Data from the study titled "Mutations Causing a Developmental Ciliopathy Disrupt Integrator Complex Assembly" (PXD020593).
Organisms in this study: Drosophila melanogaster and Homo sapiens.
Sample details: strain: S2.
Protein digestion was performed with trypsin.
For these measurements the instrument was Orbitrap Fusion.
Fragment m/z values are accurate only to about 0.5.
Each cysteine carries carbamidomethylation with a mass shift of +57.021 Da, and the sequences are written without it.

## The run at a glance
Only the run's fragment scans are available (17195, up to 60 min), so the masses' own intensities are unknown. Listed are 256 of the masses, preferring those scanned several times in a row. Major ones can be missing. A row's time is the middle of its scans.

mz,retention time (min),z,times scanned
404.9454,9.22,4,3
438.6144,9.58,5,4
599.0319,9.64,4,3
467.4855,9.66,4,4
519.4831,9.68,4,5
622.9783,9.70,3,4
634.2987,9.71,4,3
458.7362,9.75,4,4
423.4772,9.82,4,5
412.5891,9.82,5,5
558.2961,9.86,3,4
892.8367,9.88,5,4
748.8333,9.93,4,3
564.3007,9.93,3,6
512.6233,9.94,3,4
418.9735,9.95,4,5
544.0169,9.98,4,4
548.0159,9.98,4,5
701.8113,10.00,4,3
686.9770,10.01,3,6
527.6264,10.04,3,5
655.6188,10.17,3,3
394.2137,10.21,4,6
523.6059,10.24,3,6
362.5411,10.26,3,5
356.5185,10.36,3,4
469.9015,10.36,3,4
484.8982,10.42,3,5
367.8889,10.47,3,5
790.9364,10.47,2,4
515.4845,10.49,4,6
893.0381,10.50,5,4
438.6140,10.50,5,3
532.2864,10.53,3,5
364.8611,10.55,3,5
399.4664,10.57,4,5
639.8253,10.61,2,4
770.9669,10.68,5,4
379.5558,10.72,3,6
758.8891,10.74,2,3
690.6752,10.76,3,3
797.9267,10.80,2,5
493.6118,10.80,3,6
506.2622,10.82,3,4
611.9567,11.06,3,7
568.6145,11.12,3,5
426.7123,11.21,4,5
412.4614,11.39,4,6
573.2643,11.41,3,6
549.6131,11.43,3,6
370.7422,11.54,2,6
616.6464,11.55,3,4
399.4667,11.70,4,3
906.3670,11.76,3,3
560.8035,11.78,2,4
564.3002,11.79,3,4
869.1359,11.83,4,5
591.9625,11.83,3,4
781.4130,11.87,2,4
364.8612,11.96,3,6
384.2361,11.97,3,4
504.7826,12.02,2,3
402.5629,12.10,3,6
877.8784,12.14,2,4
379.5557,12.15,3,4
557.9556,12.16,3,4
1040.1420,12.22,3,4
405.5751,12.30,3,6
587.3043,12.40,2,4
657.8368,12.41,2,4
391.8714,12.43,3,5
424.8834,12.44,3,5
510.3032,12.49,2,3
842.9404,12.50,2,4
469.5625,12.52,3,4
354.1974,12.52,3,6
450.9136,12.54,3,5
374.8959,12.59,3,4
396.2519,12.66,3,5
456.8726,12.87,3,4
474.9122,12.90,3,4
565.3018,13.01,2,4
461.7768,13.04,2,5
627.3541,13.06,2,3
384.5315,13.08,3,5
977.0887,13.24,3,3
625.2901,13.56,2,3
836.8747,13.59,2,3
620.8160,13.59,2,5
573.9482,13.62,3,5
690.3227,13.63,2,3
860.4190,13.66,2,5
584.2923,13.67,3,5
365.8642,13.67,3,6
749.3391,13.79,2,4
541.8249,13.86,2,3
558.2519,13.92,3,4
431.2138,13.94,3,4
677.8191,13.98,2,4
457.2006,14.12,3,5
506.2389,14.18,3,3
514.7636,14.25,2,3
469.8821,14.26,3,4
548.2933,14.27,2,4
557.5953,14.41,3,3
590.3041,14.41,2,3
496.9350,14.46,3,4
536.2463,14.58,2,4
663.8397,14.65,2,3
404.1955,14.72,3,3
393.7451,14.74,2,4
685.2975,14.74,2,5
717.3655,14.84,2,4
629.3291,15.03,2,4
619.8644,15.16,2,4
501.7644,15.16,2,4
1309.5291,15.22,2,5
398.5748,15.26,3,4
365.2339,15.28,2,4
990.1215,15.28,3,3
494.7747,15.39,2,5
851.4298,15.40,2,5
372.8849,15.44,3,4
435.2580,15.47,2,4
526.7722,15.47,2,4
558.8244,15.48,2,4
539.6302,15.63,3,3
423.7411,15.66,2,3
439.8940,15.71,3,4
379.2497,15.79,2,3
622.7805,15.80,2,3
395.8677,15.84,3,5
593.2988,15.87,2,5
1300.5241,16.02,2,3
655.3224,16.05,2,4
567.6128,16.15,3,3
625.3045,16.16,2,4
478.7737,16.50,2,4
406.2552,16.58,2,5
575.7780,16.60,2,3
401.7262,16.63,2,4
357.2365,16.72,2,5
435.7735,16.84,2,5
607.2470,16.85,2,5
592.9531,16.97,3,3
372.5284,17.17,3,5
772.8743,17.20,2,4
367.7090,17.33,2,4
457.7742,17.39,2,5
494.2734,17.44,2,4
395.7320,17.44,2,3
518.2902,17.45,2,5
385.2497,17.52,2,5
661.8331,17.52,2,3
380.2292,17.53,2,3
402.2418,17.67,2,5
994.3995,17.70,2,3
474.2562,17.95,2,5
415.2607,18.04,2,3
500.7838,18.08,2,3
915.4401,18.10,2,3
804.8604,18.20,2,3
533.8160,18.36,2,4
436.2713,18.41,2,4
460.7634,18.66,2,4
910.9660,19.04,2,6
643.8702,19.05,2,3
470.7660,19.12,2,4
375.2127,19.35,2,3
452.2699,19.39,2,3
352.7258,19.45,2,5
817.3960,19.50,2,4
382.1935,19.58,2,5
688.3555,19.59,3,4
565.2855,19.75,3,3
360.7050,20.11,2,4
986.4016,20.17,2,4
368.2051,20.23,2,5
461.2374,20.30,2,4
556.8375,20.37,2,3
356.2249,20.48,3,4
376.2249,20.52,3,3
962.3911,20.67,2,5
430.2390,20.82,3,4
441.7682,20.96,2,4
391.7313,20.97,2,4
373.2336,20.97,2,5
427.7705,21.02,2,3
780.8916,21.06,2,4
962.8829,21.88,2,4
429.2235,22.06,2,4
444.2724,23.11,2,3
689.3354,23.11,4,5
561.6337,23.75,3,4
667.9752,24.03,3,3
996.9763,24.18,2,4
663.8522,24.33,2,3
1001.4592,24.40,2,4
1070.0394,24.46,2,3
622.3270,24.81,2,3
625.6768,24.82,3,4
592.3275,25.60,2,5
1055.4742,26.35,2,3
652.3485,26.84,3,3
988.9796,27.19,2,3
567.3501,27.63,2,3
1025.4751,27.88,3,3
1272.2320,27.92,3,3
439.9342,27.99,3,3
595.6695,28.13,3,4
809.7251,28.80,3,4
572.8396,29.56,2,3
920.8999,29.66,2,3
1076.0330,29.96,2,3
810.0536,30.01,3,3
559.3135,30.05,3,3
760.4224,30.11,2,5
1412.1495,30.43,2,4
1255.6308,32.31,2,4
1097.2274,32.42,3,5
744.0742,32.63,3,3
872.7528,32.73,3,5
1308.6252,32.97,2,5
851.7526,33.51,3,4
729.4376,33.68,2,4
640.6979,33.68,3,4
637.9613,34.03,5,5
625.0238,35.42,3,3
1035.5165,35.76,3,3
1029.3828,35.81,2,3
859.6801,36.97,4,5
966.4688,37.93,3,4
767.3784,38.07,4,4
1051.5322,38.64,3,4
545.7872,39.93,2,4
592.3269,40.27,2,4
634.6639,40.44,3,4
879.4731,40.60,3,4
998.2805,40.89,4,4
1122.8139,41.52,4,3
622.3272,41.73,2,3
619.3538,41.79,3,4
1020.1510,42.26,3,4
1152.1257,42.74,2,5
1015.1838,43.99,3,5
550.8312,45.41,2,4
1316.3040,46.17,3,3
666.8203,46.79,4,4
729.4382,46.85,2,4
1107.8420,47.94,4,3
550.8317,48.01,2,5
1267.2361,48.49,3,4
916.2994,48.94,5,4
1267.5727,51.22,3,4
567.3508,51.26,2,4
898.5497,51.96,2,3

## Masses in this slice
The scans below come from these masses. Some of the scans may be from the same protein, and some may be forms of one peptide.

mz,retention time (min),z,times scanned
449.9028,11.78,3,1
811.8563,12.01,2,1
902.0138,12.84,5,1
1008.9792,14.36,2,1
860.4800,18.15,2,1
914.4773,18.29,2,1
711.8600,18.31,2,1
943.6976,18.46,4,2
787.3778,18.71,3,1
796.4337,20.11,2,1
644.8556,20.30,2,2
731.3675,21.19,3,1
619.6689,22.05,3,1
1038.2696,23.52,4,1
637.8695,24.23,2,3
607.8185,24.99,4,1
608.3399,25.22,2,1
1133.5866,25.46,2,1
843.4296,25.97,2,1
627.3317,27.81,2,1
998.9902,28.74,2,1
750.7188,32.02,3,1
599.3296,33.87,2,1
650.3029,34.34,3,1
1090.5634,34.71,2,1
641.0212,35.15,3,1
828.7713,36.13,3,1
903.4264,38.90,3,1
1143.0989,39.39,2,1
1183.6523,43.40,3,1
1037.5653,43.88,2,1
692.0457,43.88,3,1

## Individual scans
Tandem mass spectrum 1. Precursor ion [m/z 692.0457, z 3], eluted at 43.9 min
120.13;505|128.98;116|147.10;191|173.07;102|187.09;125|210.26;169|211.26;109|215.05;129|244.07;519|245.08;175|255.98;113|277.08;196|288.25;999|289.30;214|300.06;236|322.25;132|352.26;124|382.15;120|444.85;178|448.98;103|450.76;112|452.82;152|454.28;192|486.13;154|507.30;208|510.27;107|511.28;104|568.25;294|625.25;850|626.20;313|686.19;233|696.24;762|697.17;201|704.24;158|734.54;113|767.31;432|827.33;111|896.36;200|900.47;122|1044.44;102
Putative peptide: ADIFSLGITLFEAAGGGPLPK (firm)
From: Wee1-like protein kinase (Wee1, P54350)
Ion assignments:
imm(F) 120.13
y1-H2O 128.98
y1 147.10
b2 187.09
y2 244.07
y5++ 255.98
b3 300.06
y10++ 448.98
y4 454.28
b10-H2O++ 507.30
y6 568.25
y7 625.25
y7 iso1 626.20
y8 696.24
y8 iso1 697.17
b7 704.24
y9 767.31
y10 896.36
b9-H2O 900.47

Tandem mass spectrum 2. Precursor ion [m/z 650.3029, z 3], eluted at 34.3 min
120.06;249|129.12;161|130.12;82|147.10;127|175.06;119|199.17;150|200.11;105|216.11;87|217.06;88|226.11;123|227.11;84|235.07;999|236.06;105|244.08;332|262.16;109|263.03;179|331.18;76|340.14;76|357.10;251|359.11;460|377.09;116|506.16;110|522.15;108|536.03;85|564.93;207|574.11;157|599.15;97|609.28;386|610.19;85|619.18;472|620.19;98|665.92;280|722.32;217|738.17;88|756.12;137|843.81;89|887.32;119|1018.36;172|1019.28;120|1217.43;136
Putative peptide: DFNELIAQMMHPYPDK (firm)
From: Wee1-like protein kinase (Wee1, P54350)
Ion assignments:
imm(F) 120.06
y1-H2O 129.12
y1 147.10
a2 235.07
y2-H2O 244.08
y2 262.16
b2 263.03
y8+++ 340.14
y3 359.11
b3 377.09
b4 506.16
y4 522.15
y9++ 574.11
y10++ 609.28
y5 or b5 619.18
y11++ or b11++ 665.92
y12++ 722.32
y14++ 843.81
y7 887.32
y8 1018.36
y8 iso1 1019.28
y10 1217.43

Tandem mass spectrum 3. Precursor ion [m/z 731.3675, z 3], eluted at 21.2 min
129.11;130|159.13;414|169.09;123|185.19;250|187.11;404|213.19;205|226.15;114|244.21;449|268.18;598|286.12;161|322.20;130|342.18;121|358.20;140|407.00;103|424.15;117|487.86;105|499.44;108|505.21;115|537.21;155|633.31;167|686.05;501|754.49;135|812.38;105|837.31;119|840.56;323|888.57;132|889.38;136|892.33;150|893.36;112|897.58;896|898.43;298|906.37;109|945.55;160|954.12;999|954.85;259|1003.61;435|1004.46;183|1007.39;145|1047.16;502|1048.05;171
Putative peptide: VSVLNGDHPGPVQCVQFNPK (firm)
From: WD repeat-containing protein 82 (Wdr82, Q9VLN1)
Ion assignments:
y1-H2O 129.11
a2 159.13
b2-H2O 169.09
b2 187.11
y2-H2O 226.15
y2 244.21
b3-H2O 268.18
b3 286.12
y3 358.20
y4 505.21
b11++ 537.21
y5 633.31
y12++ 686.05
y13++ 754.49
y14++ 812.38
y15++ 840.56
y16-H2O++ 888.57
y7 892.33
y16++ 897.58
y17++ 954.12
y18++ 1003.61
y19++ 1047.16

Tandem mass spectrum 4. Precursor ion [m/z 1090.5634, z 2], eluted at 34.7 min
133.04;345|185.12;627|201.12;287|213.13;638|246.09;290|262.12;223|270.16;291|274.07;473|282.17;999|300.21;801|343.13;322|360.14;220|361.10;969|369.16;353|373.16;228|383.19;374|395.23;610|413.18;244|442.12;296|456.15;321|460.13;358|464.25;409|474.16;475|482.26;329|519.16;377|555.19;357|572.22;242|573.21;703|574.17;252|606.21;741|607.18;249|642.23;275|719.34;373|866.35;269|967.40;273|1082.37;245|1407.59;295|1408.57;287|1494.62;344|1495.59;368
Putative peptide: VISLCISPVEDTFLSGSLDK (firm)
From: WD repeat-containing protein 82 (Wdr82, Q9VLN1)
Ion assignments:
a2 185.12
b2 213.13
y2 262.12
b3-H2O 282.17
b3 300.21
b4-H2O 395.23
b4 413.18
y5 519.16
b5-H2O 555.19
b5 573.21
b5 iso1 574.17
y6 606.21
y6 iso1 607.18
y7 719.34
y8 866.35
y9 967.40
y10 1082.37
y13 1407.59
y13 iso1 1408.57
y14 1494.62
y14 iso1 1495.59

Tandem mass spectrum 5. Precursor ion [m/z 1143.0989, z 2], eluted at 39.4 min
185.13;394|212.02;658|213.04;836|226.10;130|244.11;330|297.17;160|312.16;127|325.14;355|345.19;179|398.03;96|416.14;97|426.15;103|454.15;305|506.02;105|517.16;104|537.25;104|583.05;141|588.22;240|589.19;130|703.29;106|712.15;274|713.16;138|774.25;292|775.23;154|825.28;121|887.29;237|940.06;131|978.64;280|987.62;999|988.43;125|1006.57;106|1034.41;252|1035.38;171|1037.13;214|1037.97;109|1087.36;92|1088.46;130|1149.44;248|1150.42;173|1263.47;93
Putative peptide: VIVPNIEEELDFLADATATPK (firm)
From: Uncharacterized protein, isoform C (Dmel\CG17233, Q9VWA0)
Ion assignments:
a2 185.13
b2 213.04
y2-H2O 226.10
y2 244.11
b3 312.16
y3 345.19
y4-H2O 398.03
y4 416.14
y5 517.16
y6 588.22
y7 703.29
y8 774.25
y8 iso1 775.23
y15++ 825.28
y9 887.29
y18++ 987.62
y10 1034.41
y10 iso1 1035.38
y19++ 1037.13
y11 1149.44
y11 iso1 1150.42

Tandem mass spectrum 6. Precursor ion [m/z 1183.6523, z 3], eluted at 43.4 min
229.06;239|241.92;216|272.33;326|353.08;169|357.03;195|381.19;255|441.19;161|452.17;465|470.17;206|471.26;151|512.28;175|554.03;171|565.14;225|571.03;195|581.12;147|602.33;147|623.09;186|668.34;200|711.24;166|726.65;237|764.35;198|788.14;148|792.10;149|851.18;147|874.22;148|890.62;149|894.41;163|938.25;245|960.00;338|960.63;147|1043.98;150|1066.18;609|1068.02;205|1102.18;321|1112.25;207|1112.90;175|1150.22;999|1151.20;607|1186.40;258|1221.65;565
Putative peptide: TLALALQQVGLAAPAPDPVTAAIISDWLETHIPR (tentative)
From: AT31531p (Liprin-beta, Q9VU88), if the peptide is right
Ion assignments:
y2 272.33
b4-H2O 381.19
b5-H2O 452.17
b5 470.17
b6-H2O 565.14
y5 623.09
b7 711.24
b9 938.25
y17++ 960.00
y19++ 1066.18
y32+++ 1112.25
y21++ 1150.22

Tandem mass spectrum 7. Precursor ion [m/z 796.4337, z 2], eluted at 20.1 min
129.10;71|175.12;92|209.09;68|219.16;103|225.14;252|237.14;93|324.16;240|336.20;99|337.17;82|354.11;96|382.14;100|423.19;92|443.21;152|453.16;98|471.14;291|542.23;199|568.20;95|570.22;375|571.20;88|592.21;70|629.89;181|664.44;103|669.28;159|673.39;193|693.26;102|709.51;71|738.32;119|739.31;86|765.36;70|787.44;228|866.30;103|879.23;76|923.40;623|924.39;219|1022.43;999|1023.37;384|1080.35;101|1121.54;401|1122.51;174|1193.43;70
Putative peptide: FVSHVVGTTFQTIR (firm)
From: Eukaryotic translation initiation factor 3 subunit K (eIF3k, Q9W2D9)
Ion assignments:
y1 175.12
a2 219.16
a4 443.21
b4-H2O 453.16
b4 471.14
a5 542.23
b5 570.22
b5 iso1 571.20
y11++ 629.89
y5 or y12-H2O++ 664.44
b6 669.28
y12++ 673.39
b13++ 709.51
y6 765.36
parent-H2O++ 787.44
y7 866.30
y8 923.40
y8 iso1 924.39
y9 1022.43
y9 iso1 1023.37
y10 1121.54
y10 iso1 1122.51

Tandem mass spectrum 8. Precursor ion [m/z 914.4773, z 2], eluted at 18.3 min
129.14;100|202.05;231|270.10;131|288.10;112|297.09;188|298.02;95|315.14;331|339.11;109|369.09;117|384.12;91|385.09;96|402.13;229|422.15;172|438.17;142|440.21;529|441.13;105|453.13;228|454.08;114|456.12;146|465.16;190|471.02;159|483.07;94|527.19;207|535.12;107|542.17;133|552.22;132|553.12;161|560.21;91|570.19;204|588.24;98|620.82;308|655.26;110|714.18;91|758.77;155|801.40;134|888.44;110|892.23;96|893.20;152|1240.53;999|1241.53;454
Putative peptide: NSLSSVPSTSNVQSPPVK (good)
From: EG:100G10.6 protein (Lint-O, O76866)
Ion assignments:
b2 202.05
b3-H2O 297.09
b3 315.14
b4-H2O 384.12
b4-NH3 385.09
b4 402.13
y4-H2O 422.15
y4 440.21
y4 iso1 441.13
y5 527.19
a6 560.21
b6-H2O 570.19
b6 588.24
y12++ 620.82
y6 655.26
y12 1240.53
y12 iso1 1241.53

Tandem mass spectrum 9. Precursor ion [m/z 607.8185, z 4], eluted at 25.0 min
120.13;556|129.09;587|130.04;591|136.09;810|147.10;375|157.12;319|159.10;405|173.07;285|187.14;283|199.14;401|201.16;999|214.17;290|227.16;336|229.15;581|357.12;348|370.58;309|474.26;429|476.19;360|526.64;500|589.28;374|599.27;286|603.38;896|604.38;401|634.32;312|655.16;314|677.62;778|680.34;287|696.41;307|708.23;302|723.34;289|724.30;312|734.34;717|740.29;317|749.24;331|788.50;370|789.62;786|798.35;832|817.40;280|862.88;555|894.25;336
Putative peptide: HGNQDGVFQHTGLLALHEVLSR (good)
From: LD10780p (Dmel\CG12325, Q5U0X8)
Ion assignments:
imm(F) 120.13
y1-H2O 157.12
y4 474.26
y5 603.38
y12++ 655.16
a7 680.34
b13++ 696.41
b7 708.23
y6 740.29
b15++ 788.50

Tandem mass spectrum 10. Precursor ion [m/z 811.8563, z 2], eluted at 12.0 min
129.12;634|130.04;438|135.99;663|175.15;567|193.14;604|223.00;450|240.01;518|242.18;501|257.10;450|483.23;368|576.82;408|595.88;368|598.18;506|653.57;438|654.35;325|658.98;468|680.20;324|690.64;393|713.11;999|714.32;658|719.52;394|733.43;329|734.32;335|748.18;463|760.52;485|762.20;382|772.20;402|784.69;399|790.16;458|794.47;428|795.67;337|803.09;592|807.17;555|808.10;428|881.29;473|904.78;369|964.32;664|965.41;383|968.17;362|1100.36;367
Putative peptide: unassigned

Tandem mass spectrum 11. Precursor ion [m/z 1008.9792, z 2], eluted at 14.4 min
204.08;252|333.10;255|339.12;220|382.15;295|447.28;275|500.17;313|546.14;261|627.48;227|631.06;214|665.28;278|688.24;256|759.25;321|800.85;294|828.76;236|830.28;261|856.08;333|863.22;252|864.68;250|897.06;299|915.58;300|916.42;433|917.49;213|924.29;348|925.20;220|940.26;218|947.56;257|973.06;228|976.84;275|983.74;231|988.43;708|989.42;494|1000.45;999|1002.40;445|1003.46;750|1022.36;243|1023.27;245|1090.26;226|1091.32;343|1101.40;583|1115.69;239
Putative peptide: STTQCSNHLSAAAAAVNASR (firm)
From: Wee1-like protein kinase (Wee1, P54350)
Ion assignments:
y3 333.10
y4 447.28
y5 546.14
b6 665.28
y7 688.24
y8 759.25
y9 830.28
y17++ 864.68
b8 916.42
b8 iso1 917.49
y11 988.43
y11 iso1 989.42
y12 1101.40

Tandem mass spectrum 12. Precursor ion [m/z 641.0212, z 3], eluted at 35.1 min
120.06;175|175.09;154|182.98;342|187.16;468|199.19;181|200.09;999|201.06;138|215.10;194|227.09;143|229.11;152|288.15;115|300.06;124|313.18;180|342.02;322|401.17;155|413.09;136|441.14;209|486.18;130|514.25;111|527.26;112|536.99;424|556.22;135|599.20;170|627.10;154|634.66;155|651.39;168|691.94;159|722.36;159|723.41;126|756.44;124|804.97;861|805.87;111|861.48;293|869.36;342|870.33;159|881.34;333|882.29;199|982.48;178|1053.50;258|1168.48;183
Putative peptide: AQLPEDVDAIFAHIILR (firm)
From: ORF (ORF, Q8I7Q1)
Ion assignments:
imm(F) 120.06
y1 175.09
b2-NH3 182.98
b2 200.09
y2 288.15
b3 313.18
y3 401.17
y4 514.25
y9++ or b10++ 527.26
y14+++ 536.99
y11++ 634.66
y5 651.39
y12++ 691.94
y6 722.36
y13++ 756.44
y14++ 804.97
y15++ 861.48
y7 869.36
y7 iso1 870.33
y8 982.48
y9 1053.50
y10 1168.48

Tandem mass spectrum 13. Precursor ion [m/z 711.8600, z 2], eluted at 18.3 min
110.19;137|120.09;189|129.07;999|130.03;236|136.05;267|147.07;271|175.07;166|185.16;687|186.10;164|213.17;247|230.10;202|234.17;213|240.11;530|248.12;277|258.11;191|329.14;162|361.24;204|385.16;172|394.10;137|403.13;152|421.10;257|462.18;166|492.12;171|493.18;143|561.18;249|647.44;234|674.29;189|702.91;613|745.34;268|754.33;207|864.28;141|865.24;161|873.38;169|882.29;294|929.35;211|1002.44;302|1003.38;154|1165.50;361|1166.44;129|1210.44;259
Putative peptide: IVDNVQYEDISK (firm)
From: RE65257p (kin17, Q8SXR2)
Ion assignments:
y1-H2O 129.07
imm(Y) 136.05
y1 147.07
a2 185.16
b2 213.17
y2 234.17
y3-H2O 329.14
y4 462.18
parent-H2O++ 702.91
y6 754.33
y7-H2O 864.28
y7 882.29
y10 1210.44

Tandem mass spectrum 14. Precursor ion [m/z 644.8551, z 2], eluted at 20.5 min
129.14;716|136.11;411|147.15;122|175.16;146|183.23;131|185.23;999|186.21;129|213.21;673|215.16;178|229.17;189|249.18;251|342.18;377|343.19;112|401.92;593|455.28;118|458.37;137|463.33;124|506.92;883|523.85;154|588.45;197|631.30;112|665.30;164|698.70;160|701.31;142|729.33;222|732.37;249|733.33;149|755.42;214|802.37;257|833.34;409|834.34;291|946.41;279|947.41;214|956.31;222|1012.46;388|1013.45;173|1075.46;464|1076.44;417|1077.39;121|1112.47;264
Putative peptide: IVELTTN[Deamidated]DLAAK (tentative); IVELTTNDLAAK at M+1 (speculative)
From: Nucleolar protein 12 (vito, Q8SWS7), if the peptide is right
Ion assignments (best match):
y1-H2O 129.14
y1 147.15
a2 185.23
b2 213.21
b3 342.18
b4 455.28
y11++ 588.45
y7 733.33
y8 834.34
y9 947.41
y10 1076.44
y10 iso1 1077.39

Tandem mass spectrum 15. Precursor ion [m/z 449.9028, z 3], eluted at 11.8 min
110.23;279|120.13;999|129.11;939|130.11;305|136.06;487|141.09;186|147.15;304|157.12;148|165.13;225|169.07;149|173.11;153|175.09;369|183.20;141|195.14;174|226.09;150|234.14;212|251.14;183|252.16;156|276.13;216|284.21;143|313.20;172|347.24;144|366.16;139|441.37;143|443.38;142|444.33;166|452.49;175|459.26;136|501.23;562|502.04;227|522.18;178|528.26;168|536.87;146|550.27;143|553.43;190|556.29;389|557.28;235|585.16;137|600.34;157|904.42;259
Putative peptide: FQAPPNHPGVQR (firm)
From: LD32860p (CC8, Q7K3E9)
Ion assignments:
imm(F) 120.13
y1-H2O 157.12
y1 175.09
b2 276.13
b3 or y6++ 347.24
y4 459.26
y9++ 501.23
y10++ 536.87
y5 556.29
y8 904.42

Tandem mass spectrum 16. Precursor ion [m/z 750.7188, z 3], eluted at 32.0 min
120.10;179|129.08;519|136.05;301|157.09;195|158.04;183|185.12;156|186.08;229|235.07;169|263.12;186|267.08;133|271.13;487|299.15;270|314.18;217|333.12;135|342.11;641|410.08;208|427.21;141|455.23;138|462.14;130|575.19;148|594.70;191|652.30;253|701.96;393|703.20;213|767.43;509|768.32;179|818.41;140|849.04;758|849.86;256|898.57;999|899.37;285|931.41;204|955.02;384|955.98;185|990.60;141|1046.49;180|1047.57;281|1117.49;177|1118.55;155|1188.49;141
Putative peptide: GVNAIVYMVDAADLDKLEASR (firm)
From: ADP-ribosylation factor-like protein 8 (Arl8, Q9VHV5)
Ion assignments:
a2 129.08
imm(Y) 136.05
b2 or y1-H2O 157.09
b3 271.13
a4 314.18
y3 333.12
b4 342.11
a5 427.21
b5 455.23
y4 462.14
y5 575.19
y11++ 594.70
y12++ 652.30
y13++ 701.96
y14++ 767.43
y7 818.41
y15++ 849.04
y16++ 898.57
y8 931.41
y17++ 955.02
y18++ 990.60
y9 1046.49
y19++ 1047.57
y10 1117.49
y10 iso1 1118.55
y11 1188.49

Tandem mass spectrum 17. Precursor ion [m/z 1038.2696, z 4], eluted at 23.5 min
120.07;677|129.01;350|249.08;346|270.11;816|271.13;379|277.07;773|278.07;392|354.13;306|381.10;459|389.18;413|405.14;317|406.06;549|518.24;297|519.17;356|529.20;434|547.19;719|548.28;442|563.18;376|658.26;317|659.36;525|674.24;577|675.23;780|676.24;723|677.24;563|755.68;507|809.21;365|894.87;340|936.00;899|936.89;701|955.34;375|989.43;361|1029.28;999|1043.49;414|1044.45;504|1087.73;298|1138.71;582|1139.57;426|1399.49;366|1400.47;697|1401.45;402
Putative peptide: not identified

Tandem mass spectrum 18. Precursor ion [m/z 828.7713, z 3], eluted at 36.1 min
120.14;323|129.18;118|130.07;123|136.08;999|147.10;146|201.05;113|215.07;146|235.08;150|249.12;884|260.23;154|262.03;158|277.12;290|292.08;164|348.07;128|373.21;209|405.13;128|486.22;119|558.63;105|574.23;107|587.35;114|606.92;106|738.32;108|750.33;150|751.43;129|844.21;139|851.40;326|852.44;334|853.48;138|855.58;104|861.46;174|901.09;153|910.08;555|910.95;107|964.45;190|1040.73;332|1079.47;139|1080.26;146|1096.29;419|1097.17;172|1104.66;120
Putative peptide: LYQFNPHMLNFDITYTILLK (firm)
From: Eukaryotic translation initiation factor 3 subunit K (eIF3k, Q9W2D9)
Ion assignments:
imm(F) 120.14
imm(Y) 136.08
y1 147.10
a2 249.12
y2 260.23
b2 277.12
y3 373.21
b3 405.13
y4 486.22
y5 587.35
y15+++ 606.92
y6 750.33
y7 851.40
y14-H2O++ 852.44
y14++ 861.46
y15-H2O++ 901.09
y15++ 910.08
y8 964.45
y17++ 1040.73
y9 1079.47
y18++ 1104.66

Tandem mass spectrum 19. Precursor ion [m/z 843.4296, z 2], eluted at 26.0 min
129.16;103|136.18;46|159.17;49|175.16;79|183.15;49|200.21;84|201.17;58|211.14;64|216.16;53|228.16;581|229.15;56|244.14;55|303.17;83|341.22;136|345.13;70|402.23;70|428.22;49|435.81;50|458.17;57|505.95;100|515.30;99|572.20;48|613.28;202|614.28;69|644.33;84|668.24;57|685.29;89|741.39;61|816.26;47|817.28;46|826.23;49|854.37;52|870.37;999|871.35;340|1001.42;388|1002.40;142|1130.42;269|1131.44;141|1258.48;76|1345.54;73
Putative peptide: LNLSQEMPEELVQR (firm)
From: Eukaryotic translation initiation factor 3 subunit E (eIF3e, O77410)
Ion assignments:
y1 175.16
a2 200.21
b2-NH3 211.14
b2 228.16
y2 303.17
b3 341.22
y3 402.23
b4 428.22
y7++ 435.81
y4 515.30
y5 644.33
b6-NH3 668.24
b6 685.29
b7 816.26
y7 870.37
y7 iso1 871.35
y8 1001.42
y8 iso1 1002.40
y9 1130.42
y9 iso1 1131.44
y10 1258.48
y11 1345.54

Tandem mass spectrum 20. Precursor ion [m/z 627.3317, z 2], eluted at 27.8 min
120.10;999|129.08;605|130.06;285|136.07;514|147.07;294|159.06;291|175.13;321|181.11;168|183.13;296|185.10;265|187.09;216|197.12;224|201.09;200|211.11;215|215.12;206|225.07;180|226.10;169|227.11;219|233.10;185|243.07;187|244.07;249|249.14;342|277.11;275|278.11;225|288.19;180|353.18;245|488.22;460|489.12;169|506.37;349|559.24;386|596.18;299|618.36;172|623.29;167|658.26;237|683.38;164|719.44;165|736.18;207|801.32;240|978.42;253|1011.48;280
Putative peptide: [Gln->pyro-Glu]-QLQNEVAPIMK (firm)
From: Eukaryotic translation initiation factor 3 subunit E (eIF3e, O77410)
Ion assignments:
y1-H2O 129.08
y1 147.07
a2 197.12
b2 225.07
y2 278.11
b3 353.18
y4 488.22
y4 iso1 489.12
y9-H2O++ 506.37
y5 559.24
b5 596.18
parent-H2O++ 618.36
y6 658.26
y9-H2O 1011.48

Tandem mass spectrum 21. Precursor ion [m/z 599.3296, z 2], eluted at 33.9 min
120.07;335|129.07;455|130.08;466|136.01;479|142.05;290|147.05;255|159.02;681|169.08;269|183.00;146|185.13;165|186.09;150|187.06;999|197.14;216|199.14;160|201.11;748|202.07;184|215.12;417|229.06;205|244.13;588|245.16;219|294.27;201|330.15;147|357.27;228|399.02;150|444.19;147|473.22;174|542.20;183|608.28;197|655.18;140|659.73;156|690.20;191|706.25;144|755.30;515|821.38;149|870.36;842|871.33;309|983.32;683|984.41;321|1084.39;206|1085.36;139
Putative peptide: LTIDFSNLFK (firm)
From: Discs large 5, isoform A (Dlg5, Q9VKG8)
Ion assignments:
imm(F) 120.07
y1-H2O 129.07
y1 147.05
a2 187.06
b2-H2O 197.14
b2 215.12
y2 294.27
y5 608.28
y6 755.30
y7 870.36
y7 iso1 871.33
y8 983.32
y8 iso1 984.41
y9 1084.39
y9 iso1 1085.36

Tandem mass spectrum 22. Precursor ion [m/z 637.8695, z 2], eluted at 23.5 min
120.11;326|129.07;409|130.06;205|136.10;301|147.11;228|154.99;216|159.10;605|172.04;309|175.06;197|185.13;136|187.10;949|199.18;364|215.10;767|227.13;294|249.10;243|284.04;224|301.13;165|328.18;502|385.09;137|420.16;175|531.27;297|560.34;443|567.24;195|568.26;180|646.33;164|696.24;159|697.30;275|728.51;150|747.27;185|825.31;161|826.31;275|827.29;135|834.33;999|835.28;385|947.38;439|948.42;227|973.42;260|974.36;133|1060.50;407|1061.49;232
Putative peptide: TILISTN[Deamidated]GSVIR (firm)
From: WD repeat-containing protein 82 (Wdr82, Q9VLN1)
Ion assignments:
y1 175.06
a2 187.10
b2 215.10
b3 328.18
y5 531.27
y6 646.33
y7 747.27
y8 834.33
y8 iso1 835.28
y9 947.38
y9 iso1 948.42
y10 1060.50
y10 iso1 1061.49

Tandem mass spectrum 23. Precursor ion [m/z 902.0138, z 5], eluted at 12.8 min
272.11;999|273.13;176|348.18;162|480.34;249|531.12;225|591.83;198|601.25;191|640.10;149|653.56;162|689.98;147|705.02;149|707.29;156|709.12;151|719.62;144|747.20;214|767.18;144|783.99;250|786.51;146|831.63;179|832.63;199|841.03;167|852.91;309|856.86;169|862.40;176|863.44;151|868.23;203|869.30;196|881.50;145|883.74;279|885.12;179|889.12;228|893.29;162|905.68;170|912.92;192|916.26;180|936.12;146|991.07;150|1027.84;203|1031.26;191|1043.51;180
Putative peptide: no peptide assigned

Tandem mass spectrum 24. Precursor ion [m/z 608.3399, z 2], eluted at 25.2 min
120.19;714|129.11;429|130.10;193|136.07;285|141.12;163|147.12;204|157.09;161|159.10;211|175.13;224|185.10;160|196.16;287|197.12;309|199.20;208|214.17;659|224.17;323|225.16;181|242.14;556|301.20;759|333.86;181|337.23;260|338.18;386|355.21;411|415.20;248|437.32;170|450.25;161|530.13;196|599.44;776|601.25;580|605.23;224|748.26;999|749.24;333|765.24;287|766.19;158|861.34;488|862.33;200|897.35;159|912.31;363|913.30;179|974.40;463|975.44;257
Putative peptide: QLLLFADNPGK (firm)
From: RE65257p (kin17, Q8SXR2)
Ion assignments:
imm(F) 120.19
y1-H2O 129.11
y1 147.12
a2 214.17
b2-H2O 224.17
b2 242.14
y3 301.20
b3-H2O 337.23
b3-NH3 338.18
b3 355.21
y4 415.20
b4-H2O 450.25
y5 530.13
parent-H2O++ 599.44
y6 601.25
y7 748.26
y7 iso1 749.24
y8 861.34
y8 iso1 862.33
b8-H2O 897.35
y9 974.40
y9 iso1 975.44

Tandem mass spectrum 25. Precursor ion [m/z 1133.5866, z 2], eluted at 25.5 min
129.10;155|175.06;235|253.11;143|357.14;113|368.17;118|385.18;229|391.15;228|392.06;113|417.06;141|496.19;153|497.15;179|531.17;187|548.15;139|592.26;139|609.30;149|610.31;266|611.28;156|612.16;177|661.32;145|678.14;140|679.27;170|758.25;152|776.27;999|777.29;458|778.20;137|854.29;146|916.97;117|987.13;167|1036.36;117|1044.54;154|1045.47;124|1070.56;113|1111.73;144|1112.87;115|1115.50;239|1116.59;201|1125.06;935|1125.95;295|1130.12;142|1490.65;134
Putative peptide: LRDYIDNANFSTIQALQQR (good)
From: Eukaryotic translation initiation factor 3 subunit E (eIF3e, O77410)
Ion assignments:
y1 175.06
b2-NH3 253.11
a3 357.14
b3-NH3 368.17
b3 385.18
b4-NH3 531.17
b4 548.15
b5 661.32
b6-H2O 758.25
b6 776.27
b6 iso1 777.29
y9 1044.54
y9 iso1 1045.47
y13 1490.65

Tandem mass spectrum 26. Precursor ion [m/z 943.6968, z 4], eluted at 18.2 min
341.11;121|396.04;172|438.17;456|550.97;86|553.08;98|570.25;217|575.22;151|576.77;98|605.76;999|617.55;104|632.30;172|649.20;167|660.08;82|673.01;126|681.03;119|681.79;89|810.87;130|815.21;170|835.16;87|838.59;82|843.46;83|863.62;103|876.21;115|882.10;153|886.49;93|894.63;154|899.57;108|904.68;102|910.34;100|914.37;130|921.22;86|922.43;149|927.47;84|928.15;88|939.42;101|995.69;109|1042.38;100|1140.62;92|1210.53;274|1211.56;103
Putative peptide: unassigned

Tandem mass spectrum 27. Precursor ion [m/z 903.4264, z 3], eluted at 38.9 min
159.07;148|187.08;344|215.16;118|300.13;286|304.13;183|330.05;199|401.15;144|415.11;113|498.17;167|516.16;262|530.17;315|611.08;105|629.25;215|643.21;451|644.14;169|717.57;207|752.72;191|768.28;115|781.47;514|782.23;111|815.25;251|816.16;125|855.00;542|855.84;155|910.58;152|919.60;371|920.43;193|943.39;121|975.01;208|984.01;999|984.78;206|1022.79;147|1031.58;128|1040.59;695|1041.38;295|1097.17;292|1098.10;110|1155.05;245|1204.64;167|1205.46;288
Putative peptide: DALTDLLEEFGANDGGFKGDLPEER (firm)
From: LD15002p (Pur-alpha, Q95RR6)
Ion assignments:
a2 159.07
b2 187.08
b3 300.13
y2 304.13
b4 401.15
y3-H2O 415.11
b5-H2O 498.17
b5 516.16
y4 530.17
b6 629.25
y5 643.21
y5 iso1 644.14
y13++ 717.57
y14++ or b14++ 752.72
y15++ or b15++ 781.47
y7 815.25
y7 iso1 816.16
y16++ 855.00
y17-H2O++ 910.58
y17++ 919.60
y8 943.39
y18-H2O++ 975.01
y18++ 984.01
y19-H2O++ 1031.58
y19++ 1040.59
y20++ 1097.17
y11 1204.64
y22++ 1205.46

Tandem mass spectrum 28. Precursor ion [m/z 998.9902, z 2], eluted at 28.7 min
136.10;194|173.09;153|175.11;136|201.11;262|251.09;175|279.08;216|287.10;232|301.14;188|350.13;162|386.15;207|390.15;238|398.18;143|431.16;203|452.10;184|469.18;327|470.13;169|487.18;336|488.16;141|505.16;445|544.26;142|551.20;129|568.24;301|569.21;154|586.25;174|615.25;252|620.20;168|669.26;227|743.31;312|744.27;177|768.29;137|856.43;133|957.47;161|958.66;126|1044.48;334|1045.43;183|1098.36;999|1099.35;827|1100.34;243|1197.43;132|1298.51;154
Compared with scan 25, this peptide measures about 269.19 Da lighter. Shared peaks include scan 25's y1 and y9. Moved by the same mass: scan 25's b4 to 279.08 (b2 here).
Putative peptide: DYIDNANFSTIQALQQR (firm)
From: Eukaryotic translation initiation factor 3 subunit E (eIF3e, O77410)
Ion assignments:
imm(Y) 136.10
y1 175.11
a2 251.09
b2 279.08
y3 431.16
y4 544.26
y5 615.25
y6 743.31
y6 iso1 744.27
y7 856.43
y8 957.47
y8 iso1 958.66
y9 1044.48
y9 iso1 1045.43

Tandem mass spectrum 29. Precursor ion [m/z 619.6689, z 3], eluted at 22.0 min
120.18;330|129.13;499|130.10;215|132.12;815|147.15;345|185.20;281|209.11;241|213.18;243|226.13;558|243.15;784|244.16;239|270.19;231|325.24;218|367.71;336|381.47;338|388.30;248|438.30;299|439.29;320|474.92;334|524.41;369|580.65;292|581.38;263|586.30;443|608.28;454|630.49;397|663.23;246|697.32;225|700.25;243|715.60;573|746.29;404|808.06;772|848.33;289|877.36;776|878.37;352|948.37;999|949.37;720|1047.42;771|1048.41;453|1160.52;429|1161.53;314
Putative peptide: NQGQGLVIVAMQDDKIK (firm)
From: Eukaryotic translation initiation factor 3 subunit K (eIF3k, Q9W2D9)
Ion assignments:
y1 147.15
y3 388.30
y7++ 439.29
y8++ 474.92
y9++ 524.41
y10++ 580.65
y11++ 630.49
b7 697.32
y13++ 715.60
y6 746.29
y15++ 808.06
y7 877.36
y7 iso1 878.37
y8 948.37
y8 iso1 949.37
y9 1047.42
y9 iso1 1048.41
y10 1160.52
y10 iso1 1161.53

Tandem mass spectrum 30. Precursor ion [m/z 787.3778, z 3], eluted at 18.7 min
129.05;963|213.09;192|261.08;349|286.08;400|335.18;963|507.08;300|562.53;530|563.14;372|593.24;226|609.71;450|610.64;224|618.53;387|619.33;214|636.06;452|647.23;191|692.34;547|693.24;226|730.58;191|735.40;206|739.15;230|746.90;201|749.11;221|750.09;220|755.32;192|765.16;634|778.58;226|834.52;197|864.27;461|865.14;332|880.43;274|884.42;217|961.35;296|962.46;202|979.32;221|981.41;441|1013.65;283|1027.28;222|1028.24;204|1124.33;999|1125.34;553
Putative peptide: IGDLGHVTSVKEPYVEEGDCR (firm)
From: Wee1-like protein kinase (Wee1, P54350)
Ion assignments:
b3 286.08
y2 335.18
y4 507.08
b6 593.24
b12-H2O++ 609.71
y5 636.06
b7 692.34
b7 iso1 693.24
b14++ 749.11
y6 765.16
y7 864.27
b9 880.43
y15++ 884.42
b10-H2O 961.35
b10-H2O iso1 962.46
b10 979.32
y17++ 981.41
b19++ 1013.65
y8 1027.28
y9 1124.33
y9 iso1 1125.34

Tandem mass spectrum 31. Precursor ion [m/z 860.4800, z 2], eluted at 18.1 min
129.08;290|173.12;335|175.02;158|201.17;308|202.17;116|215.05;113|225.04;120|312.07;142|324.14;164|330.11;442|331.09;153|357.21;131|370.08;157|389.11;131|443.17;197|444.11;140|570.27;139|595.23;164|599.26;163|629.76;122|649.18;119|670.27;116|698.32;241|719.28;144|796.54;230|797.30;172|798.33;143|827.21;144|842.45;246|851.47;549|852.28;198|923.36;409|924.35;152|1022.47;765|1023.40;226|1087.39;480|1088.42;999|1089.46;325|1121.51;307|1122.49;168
Compared with scan 7, this peptide measures about 128.09 Da heavier. The peaks in common include that scan's y1, y8, y9, y10 and y11++. Moved by the same mass: scan 7's b4 to 599.26 (b5 here), b5 to 698.32 (b6 here).
Putative peptide: KFVSHVVGTTFQTIR (firm)
From: Eukaryotic translation initiation factor 3 subunit K (eIF3k, Q9W2D9)
Ion assignments:
y1 175.02
b3-H2O 357.21
y3 389.11
b5 599.26
y11++ 629.76
a6 670.27
b6 698.32
y14++ 796.54
parent-H2O++ 851.47
y8 923.36
y8 iso1 924.35
y9 1022.47
y9 iso1 1023.40
y10 1121.51
y10 iso1 1122.49

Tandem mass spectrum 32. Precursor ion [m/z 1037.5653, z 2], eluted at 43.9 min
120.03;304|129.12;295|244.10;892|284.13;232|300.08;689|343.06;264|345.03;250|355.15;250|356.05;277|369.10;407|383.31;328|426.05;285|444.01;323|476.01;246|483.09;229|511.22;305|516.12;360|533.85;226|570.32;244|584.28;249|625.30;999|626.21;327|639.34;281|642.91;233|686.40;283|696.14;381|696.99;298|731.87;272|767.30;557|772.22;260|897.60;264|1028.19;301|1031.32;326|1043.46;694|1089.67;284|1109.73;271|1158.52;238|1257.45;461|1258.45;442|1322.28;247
Same neutral mass as scan 1, at another charge and at about the same time. The peaks in common include scan 1's b3, y2, y7, y8 and y9.
Putative peptide: ADIFSLGITLFEAAGGGPLPK (good)
From: Wee1-like protein kinase (Wee1, P54350)
Ion assignments:
imm(F) 120.03
y2 244.10
b3 300.08
y5 511.22
b5-H2O 516.12
y7 625.30
y7 iso1 626.21
y8 696.14
y9 767.30
parent-H2O++ 1028.19
y11 1043.46
y13 1257.45
y13 iso1 1258.45

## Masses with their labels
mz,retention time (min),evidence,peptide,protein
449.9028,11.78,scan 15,FQAPPNHPGVQR,CC8
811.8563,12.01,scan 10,unlabelled,-
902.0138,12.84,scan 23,unlabelled,-
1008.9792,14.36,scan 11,STTQCSNHLSAAAAAVNASR,Wee1
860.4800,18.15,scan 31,KFVSHVVGTTFQTIR,eIF3k
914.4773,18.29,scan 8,NSLSSVPSTSNVQSPPVK,Lint-O
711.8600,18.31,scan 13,IVDNVQYEDISK,kin17
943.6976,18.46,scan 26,unlabelled,-
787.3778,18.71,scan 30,IGDLGHVTSVKEPYVEEGDCR,Wee1
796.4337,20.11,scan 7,FVSHVVGTTFQTIR,eIF3k
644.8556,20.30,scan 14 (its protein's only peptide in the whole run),IVELTTN[Deamidated]DLAAK (uncertain),"vito, if the peptide is right (rests on one peptide)"
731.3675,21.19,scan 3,VSVLNGDHPGPVQCVQFNPK,Wdr82
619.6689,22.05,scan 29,NQGQGLVIVAMQDDKIK,eIF3k
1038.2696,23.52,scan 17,unlabelled,-
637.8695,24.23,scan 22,TILISTN[Deamidated]GSVIR,Wdr82
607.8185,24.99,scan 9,HGNQDGVFQHTGLLALHEVLSR,LD10780p (Q5U0X8)
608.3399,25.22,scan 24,QLLLFADNPGK,kin17
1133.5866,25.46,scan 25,LRDYIDNANFSTIQALQQR,eIF3e
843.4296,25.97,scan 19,LNLSQEMPEELVQR,eIF3e
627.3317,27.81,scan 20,[Gln->pyro-Glu]-QLQNEVAPIMK,eIF3e
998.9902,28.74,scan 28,DYIDNANFSTIQALQQR,eIF3e
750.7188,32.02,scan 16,GVNAIVYMVDAADLDKLEASR,Arl8
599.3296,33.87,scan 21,LTIDFSNLFK,Dlg5
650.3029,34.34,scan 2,DFNELIAQMMHPYPDK,Wee1
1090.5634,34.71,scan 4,VISLCISPVEDTFLSGSLDK,Wdr82
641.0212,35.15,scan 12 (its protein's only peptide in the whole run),AQLPEDVDAIFAHIILR,ORF (rests on one peptide)
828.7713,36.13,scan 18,LYQFNPHMLNFDITYTILLK,eIF3k
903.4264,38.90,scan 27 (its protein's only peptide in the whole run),DALTDLLEEFGANDGGFKGDLPEER,Pur-alpha (rests on one peptide)
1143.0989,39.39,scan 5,VIVPNIEEELDFLADATATPK,"Uncharacterized protein, isoform C (Q9VWA0)"
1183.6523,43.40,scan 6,TLALALQQVGLAAPAPDPVTAAIISDWLETHIPR (uncertain),"Liprin-beta, if the peptide is right"
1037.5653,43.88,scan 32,ADIFSLGITLFEAAGGGPLPK,Wee1
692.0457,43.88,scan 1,ADIFSLGITLFEAAGGGPLPK,Wee1

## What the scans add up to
- Scans 1, 2, 11, 30 and 32: 4 peptides of Wee1-like protein kinase (Wee1, P54350). These scans cover residues 112-131, 410-430, 447-467 and 489-504 of its 609 residues.
- Scans 3, 4 and 22: 3 peptides of WD repeat-containing protein 82 (Wdr82, Q9VLN1). These scans cover residues 112-131, 210-221 and 276-295 of its 317 residues.
- Scans 7, 18, 29 and 31: 4 peptides of Eukaryotic translation initiation factor 3 subunit K (eIF3k, Q9W2D9). These scans cover residues 57-76, 144-158 and 185-201 of its 222 residues.
- Scans 13 and 24: 2 peptides of RE65257p (kin17, Q8SXR2). These scans cover residues 53-63 and 375-386 of its 390 residues.
- Scans 19, 20, 25 and 28: 4 peptides of Eukaryotic translation initiation factor 3 subunit E (eIF3e, O77410). These scans cover residues 61-74, 84-94 and 190-208 of its 435 residues.